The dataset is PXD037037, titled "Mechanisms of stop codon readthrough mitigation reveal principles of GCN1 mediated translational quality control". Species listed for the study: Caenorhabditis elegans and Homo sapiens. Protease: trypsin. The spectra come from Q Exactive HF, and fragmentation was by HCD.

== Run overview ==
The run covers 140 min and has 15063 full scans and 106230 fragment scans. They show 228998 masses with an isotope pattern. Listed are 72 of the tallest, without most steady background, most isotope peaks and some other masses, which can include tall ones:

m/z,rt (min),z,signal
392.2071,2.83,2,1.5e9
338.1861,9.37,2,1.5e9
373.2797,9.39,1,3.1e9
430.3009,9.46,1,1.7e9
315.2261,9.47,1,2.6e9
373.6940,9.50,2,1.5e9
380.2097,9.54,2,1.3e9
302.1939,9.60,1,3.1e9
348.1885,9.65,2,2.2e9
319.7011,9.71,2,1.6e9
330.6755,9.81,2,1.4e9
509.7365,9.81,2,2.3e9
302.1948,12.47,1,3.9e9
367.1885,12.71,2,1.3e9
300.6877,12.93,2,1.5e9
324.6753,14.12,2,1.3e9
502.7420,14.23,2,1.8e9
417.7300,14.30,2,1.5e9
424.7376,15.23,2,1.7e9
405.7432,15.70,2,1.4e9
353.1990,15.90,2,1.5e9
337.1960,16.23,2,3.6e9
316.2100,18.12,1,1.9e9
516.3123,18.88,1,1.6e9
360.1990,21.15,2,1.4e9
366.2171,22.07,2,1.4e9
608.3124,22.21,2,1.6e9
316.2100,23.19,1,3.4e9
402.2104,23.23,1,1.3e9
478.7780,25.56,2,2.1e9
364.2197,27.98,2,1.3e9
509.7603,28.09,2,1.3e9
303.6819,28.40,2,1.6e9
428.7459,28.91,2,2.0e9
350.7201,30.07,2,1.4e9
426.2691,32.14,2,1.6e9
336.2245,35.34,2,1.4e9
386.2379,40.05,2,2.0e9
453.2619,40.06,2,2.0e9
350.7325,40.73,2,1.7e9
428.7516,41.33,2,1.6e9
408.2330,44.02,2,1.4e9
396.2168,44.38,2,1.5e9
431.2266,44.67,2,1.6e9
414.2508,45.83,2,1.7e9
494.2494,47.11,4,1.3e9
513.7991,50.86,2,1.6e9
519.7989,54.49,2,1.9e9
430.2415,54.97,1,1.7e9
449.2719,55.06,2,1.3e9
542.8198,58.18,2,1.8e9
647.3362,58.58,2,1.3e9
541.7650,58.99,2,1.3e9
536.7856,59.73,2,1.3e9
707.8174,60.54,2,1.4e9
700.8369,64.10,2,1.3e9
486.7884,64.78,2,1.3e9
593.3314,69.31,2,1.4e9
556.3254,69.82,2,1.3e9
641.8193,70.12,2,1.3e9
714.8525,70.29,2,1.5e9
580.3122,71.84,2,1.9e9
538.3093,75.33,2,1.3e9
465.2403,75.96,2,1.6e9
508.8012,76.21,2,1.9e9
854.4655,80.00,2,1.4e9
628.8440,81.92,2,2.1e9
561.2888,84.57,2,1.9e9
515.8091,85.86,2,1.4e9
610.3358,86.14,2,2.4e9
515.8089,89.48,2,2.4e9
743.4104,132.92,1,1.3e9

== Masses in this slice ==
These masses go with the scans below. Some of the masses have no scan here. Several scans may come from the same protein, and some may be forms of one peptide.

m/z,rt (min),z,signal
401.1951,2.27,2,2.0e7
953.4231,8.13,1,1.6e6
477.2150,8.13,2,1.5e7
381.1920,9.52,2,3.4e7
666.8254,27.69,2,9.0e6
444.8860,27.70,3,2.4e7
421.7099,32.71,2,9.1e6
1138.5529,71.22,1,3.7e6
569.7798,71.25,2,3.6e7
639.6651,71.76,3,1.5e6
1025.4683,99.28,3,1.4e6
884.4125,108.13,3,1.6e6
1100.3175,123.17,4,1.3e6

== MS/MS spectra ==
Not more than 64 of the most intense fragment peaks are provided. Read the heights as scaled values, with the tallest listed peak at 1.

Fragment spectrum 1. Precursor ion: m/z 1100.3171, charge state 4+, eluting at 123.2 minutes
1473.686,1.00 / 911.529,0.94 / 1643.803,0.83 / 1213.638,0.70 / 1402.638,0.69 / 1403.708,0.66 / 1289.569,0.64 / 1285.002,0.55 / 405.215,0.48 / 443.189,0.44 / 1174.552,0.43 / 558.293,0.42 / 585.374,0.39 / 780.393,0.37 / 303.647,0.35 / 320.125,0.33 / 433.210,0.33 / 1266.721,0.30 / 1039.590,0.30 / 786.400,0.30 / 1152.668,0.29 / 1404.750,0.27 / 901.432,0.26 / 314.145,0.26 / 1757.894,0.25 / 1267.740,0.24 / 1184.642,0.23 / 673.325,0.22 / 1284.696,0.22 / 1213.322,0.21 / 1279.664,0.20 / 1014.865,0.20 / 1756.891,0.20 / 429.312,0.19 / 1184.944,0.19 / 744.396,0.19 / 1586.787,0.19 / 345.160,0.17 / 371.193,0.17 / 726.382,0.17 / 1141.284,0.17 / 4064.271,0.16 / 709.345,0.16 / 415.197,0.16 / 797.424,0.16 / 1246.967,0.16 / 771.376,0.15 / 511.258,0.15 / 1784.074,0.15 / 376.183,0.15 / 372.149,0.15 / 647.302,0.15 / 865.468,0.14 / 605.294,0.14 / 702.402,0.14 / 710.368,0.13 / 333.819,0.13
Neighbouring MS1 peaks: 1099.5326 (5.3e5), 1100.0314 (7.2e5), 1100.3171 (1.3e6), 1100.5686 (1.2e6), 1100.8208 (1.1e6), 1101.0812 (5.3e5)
Peak assignments: y5 (585.37), y8 (911.53), y9 (1039.59), y10 (1152.67), y11 (1266.72), y12++ (702.40), y30+++ (1141.28), b4 (433.21), b4-H2O (415.20), b25-H2O++ (1403.71), a4 (405.22), int. GDF (320.13)
Best candidate: IGDFIDVSEGPLIPRTSIC[Carbamidomethyl]FQYEVSAVHNLQPTQPSLIR picked at isotope +1
Estimated probability: 55%

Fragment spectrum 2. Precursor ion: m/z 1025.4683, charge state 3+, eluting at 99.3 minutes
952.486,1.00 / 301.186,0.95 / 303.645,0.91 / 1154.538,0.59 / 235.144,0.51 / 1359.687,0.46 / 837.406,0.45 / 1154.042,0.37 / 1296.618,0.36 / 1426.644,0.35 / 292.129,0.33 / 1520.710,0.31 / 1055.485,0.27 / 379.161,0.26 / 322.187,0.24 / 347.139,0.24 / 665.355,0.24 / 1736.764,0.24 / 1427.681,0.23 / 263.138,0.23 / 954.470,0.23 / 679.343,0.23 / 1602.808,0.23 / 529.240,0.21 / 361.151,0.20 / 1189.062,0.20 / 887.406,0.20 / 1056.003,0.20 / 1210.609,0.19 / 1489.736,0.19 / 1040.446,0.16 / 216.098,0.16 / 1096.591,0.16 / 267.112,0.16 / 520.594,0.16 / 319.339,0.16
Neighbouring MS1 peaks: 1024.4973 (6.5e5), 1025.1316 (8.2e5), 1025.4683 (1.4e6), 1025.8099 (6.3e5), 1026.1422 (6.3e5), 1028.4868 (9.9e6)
Peak assignments: no assignments
Best candidate: none found

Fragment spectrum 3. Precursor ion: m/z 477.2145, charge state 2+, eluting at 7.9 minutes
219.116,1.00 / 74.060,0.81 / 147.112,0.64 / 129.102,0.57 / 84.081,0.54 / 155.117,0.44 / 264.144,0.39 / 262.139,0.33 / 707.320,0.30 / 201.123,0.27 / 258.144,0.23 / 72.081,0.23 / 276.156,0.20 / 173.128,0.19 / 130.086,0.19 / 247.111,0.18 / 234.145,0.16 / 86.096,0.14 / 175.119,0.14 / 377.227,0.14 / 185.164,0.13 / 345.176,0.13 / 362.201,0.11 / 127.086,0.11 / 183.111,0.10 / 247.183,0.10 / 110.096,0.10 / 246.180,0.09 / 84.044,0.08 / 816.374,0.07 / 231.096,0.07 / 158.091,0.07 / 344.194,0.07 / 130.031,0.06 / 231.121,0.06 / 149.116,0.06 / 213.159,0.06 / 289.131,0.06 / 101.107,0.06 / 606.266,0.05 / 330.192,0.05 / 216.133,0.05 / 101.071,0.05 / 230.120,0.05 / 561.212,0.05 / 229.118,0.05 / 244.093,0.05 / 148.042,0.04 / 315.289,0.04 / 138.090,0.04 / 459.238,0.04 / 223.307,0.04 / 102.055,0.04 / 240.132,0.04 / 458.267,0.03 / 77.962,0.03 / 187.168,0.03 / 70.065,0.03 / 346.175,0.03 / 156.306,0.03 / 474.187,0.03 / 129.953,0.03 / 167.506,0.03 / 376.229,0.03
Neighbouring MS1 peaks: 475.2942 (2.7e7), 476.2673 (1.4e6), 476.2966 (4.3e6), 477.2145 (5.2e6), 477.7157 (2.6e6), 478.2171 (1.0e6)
Peak assignments: y1 (147.11), y2 (234.15), y3 (362.20), y5 (606.27), y6 (707.32), b2 (247.11), y1-H2O (129.10), y1-NH3 (130.09), y2-H2O (216.13), y3-H2O (344.19), y3-NH3 (345.18), b2-CH4SO (183.11), a2 (219.12), immonium V (72.08), immonium T (74.06), immonium E-H2O (84.04), immonium K-NH3 (84.08), immonium Q (101.07), immonium K (101.11), immonium E (102.06)
Best candidate: M[Oxidation]VTEDQSK
Estimated probability: 99%

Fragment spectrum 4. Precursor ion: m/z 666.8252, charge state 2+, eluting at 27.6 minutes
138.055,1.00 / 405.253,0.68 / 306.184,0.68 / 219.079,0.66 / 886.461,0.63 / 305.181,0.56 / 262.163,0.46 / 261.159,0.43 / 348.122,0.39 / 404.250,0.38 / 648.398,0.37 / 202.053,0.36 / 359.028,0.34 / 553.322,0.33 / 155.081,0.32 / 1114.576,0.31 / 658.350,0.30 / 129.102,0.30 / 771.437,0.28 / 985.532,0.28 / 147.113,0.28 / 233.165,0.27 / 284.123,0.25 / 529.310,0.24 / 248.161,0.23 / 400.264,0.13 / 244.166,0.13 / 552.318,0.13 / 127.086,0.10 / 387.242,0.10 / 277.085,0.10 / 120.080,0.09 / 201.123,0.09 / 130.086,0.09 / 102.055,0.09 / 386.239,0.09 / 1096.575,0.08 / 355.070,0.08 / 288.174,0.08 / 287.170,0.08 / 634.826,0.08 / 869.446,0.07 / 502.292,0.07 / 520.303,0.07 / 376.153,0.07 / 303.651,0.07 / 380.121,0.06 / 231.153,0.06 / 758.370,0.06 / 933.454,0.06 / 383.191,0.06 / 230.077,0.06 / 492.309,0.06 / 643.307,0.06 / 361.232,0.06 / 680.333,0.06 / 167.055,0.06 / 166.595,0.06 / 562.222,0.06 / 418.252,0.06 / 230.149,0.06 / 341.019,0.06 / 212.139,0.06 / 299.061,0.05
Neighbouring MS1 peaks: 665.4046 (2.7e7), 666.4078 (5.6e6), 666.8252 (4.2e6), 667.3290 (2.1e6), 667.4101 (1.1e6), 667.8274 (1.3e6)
Peak assignments: y1 (147.11), y2 (244.17), y3 (400.26), y4 (529.31), y5 (658.35), y6 (771.44), y7 (886.46), y8 (985.53), y9 (1114.58), b2 (219.08), b3 (348.12), b5 (562.22), y1-H2O (129.10), y1-NH3 (130.09), y7-NH3 (869.45), y9-H2O (1096.58), b2-CH4SO (155.08), b3-CH4SO (284.12), b4-CH4SO (383.19), precursor-CH4SO++ (634.83), int. M[Oxidation]EV (376.15), immonium E (102.06)
Best candidate: AM[Oxidation]EVDIEERPK
Estimated probability: 99%

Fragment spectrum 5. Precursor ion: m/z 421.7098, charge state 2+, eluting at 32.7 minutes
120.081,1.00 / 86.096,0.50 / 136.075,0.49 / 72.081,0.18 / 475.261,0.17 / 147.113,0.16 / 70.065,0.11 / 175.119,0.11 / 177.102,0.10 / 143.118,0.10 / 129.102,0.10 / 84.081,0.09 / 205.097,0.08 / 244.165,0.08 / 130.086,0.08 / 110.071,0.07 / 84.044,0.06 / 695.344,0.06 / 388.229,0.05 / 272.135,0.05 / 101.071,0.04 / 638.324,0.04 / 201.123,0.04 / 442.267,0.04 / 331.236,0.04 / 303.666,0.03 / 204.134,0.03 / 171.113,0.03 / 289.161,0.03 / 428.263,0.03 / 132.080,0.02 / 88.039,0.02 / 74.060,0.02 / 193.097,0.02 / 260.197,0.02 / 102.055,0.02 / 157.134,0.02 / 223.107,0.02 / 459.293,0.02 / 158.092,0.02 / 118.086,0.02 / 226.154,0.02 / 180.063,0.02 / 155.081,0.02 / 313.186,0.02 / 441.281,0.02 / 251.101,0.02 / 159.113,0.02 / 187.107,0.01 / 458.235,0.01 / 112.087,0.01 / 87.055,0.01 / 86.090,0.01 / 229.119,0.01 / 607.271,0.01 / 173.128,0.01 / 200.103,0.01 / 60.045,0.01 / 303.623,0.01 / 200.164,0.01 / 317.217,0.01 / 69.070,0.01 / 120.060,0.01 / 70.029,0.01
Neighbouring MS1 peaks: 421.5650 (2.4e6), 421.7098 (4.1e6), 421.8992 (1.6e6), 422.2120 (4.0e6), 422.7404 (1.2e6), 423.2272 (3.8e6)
Peak assignments: y1 (175.12), y2 (289.16), y3 (388.23), y4 (475.26), y5 (638.32), y6 (695.34), b2 (205.10), y1-NH3 (158.09), y2-NH3 (272.14), y4-NH3 (458.24), a2 (177.10), int. SV-CO (159.11), int. SV (187.11), int. YS-CO (223.11), int. YS (251.10), immonium S (60.05), immonium V (72.08), immonium N (87.06), immonium R-NH3 (112.09), immonium F (120.08), immonium Y (136.08)
Best candidate: FGYSVNR
Estimated probability: 99%

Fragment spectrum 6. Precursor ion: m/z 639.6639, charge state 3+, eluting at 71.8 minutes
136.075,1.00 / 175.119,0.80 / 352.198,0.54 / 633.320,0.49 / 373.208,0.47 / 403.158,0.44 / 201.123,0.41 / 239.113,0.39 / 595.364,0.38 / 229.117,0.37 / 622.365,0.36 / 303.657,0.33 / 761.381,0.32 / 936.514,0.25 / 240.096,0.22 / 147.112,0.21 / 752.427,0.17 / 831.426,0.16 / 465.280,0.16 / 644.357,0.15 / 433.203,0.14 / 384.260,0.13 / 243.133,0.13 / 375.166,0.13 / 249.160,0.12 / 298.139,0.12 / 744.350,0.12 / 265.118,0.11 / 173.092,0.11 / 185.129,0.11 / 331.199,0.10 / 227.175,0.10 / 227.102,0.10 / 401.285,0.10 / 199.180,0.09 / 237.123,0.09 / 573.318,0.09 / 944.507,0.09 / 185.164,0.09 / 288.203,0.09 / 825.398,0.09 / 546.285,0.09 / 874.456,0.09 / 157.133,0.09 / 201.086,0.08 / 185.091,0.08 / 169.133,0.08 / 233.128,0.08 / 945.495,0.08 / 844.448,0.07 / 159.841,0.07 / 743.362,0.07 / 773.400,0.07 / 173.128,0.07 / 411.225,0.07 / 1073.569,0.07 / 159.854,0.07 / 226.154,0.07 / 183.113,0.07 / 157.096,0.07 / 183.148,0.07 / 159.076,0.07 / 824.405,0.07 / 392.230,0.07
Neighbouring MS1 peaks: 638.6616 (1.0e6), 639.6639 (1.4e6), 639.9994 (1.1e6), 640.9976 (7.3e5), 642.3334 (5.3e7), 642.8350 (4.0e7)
Peak assignments: y1 (147.11), y3 (373.21), y5 (573.32), y6 (644.36), y7 (773.40), y8 (844.45), b2 (226.15), b7 (831.43), b8 (944.51), b9 (1073.57), immonium Y (136.08)
Best candidate: KPYVLN[Deamidated]DLEAEASLPEK
Estimated probability: 90%

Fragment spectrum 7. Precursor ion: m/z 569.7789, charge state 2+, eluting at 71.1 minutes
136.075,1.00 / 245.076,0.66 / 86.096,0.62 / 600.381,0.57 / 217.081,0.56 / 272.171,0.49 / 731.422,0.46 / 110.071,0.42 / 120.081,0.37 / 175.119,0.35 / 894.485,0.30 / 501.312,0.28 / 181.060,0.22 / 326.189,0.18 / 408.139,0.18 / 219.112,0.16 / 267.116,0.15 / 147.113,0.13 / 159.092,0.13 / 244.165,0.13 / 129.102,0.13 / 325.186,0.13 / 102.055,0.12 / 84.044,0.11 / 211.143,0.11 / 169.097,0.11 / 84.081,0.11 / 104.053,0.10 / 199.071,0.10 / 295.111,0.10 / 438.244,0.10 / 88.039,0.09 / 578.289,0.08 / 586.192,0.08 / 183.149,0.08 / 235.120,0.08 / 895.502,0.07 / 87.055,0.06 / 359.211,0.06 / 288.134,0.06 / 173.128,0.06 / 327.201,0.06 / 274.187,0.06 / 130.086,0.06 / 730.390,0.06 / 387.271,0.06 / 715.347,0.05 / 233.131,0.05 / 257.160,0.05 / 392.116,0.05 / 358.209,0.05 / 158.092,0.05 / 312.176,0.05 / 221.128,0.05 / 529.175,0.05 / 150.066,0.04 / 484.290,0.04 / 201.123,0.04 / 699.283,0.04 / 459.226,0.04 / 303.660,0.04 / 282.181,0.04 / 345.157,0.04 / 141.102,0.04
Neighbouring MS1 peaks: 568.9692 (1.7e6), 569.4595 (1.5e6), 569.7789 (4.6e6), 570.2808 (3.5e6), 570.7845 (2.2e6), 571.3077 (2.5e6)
Peak assignments: y1 (175.12), y2 (274.19), y3 (387.27), y4 (501.31), y5 (600.38), y6 (731.42), y7 (894.49), b2 (245.08), b3 (408.14), y1-NH3 (158.09), y2-NH3 (257.16), y4-NH3 (484.29), a1 (88.04), a2 (217.08), int. YM-CO (267.12), int. YM (295.11), int. VNL (327.20), int. MVN (345.16), immonium E-H2O (84.04), immonium L/I (86.10), immonium N (87.06), immonium E (102.06), immonium M (104.05), immonium Y (136.08)
Best candidate: DEYMVNLVR
Estimated probability: 99%

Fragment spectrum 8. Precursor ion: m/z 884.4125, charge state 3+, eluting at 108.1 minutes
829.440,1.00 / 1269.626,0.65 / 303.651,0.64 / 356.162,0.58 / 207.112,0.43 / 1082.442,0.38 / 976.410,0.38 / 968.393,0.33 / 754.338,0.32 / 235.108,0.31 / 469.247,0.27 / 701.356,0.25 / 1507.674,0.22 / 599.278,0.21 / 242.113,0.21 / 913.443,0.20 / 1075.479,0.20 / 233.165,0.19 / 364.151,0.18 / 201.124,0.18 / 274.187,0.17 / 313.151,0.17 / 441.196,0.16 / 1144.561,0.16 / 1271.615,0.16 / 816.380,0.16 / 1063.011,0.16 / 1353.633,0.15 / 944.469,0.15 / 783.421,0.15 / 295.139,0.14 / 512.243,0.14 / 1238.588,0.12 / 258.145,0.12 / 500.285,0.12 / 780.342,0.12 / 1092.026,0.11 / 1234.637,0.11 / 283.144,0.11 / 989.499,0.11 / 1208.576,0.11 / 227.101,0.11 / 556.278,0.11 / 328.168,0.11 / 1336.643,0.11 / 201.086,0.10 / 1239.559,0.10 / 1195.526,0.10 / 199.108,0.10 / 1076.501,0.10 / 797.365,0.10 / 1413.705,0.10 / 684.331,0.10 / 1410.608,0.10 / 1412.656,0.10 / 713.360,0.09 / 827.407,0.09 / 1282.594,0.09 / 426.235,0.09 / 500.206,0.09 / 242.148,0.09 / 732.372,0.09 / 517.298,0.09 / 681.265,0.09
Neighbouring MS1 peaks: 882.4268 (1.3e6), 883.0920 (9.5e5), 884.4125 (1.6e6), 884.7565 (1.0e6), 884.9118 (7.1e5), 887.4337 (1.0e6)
Peak assignments: y2 (274.19), y4 (500.29), y6 (701.36), y7 (816.38), y8 (976.41), y9 (1075.48), y16++ (989.50), y17++ (1063.01), y18++ (1144.56), b2 (235.11), b3 (364.15), b11 (1413.71), y6-NH3 (684.33), y13-H2O++ (797.37), b8-NH3++ (512.24), a2 (207.11)
Best candidate: YAEYFLRPMLQ[Deamidated]YVC[Carbamidomethyl]DNSPEVR
Estimated probability: 85%

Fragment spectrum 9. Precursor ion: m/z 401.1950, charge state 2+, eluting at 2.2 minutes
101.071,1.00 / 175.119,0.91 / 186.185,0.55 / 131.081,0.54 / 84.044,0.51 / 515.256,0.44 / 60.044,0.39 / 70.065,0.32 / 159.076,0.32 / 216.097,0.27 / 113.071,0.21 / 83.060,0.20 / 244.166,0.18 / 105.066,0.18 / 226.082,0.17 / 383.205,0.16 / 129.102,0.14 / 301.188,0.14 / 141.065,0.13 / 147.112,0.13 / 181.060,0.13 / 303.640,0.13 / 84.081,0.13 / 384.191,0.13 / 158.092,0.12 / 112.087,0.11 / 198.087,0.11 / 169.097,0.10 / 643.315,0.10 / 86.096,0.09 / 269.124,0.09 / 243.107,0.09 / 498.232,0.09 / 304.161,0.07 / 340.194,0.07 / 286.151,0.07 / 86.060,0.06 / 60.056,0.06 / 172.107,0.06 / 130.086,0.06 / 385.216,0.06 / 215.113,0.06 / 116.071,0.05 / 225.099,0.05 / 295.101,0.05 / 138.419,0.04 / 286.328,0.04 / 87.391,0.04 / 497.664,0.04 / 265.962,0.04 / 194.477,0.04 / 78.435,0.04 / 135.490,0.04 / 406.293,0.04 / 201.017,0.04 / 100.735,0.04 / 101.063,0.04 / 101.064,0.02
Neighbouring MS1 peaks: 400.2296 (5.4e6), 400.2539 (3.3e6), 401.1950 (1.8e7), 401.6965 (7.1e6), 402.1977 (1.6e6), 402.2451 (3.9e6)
Peak assignments: y1 (175.12), y2 (304.16), y4 (515.26), y5 (643.32), b2 (159.08), b5 (498.23), y1-NH3 (158.09), y2-H2O (286.15), y3-H2O (383.21), y3-NH3 (384.19), b2-H2O (141.07), b3-H2O (269.12), a2 (131.08), immonium S (60.04), immonium P (70.07), immonium E-H2O (84.04), immonium Q (101.07), immonium R-NH3 (112.09)
Best candidate: ASQNPER
Estimated probability: 85%

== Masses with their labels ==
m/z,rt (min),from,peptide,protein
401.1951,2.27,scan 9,ASQNPER,MRPL39
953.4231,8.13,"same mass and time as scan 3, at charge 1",M[Oxidation]VTEDQSK,MRPL39
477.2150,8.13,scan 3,M[Oxidation]VTEDQSK,MRPL39
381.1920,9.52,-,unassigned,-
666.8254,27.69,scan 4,AM[Oxidation]EVDIEERPK,NOP16
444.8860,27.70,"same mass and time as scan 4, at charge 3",AM[Oxidation]EVDIEERPK,NOP16
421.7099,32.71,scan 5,FGYSVNR,NOP16
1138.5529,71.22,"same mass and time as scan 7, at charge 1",DEYMVNLVR,MRPL39
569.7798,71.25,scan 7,DEYMVNLVR,MRPL39
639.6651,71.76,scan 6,KPYVLN[Deamidated]DLEAEASLPEK,NOP16
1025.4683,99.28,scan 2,unassigned,-
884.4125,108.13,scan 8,YAEYFLRPMLQ[Deamidated]YVC[Carbamidomethyl]DNSPEVR,IPO5
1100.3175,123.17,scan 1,IGDFIDVSEGPLIPRTSIC[Carbamidomethyl]FQYEVSAVHNLQPTQPSLIR picked at isotope +1 (uncertain),"MRPL39, if the peptide is right"

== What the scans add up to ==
- Scans 3, 7 and 9: 3 peptides of Large ribosomal subunit protein mL39 (MRPL39, Q9NYK5, Homo sapiens). These scans cover residues 160-168, 244-250 and 323-330 of its 338 residues. Scan 1 may belong here too.
- Scans 4, 5 and 6: 3 peptides of Nucleolar protein 16 (NOP16, Q9Y3C1, Homo sapiens). These scans cover residues 13-19, 75-85 and 90-106 of its 178 residues.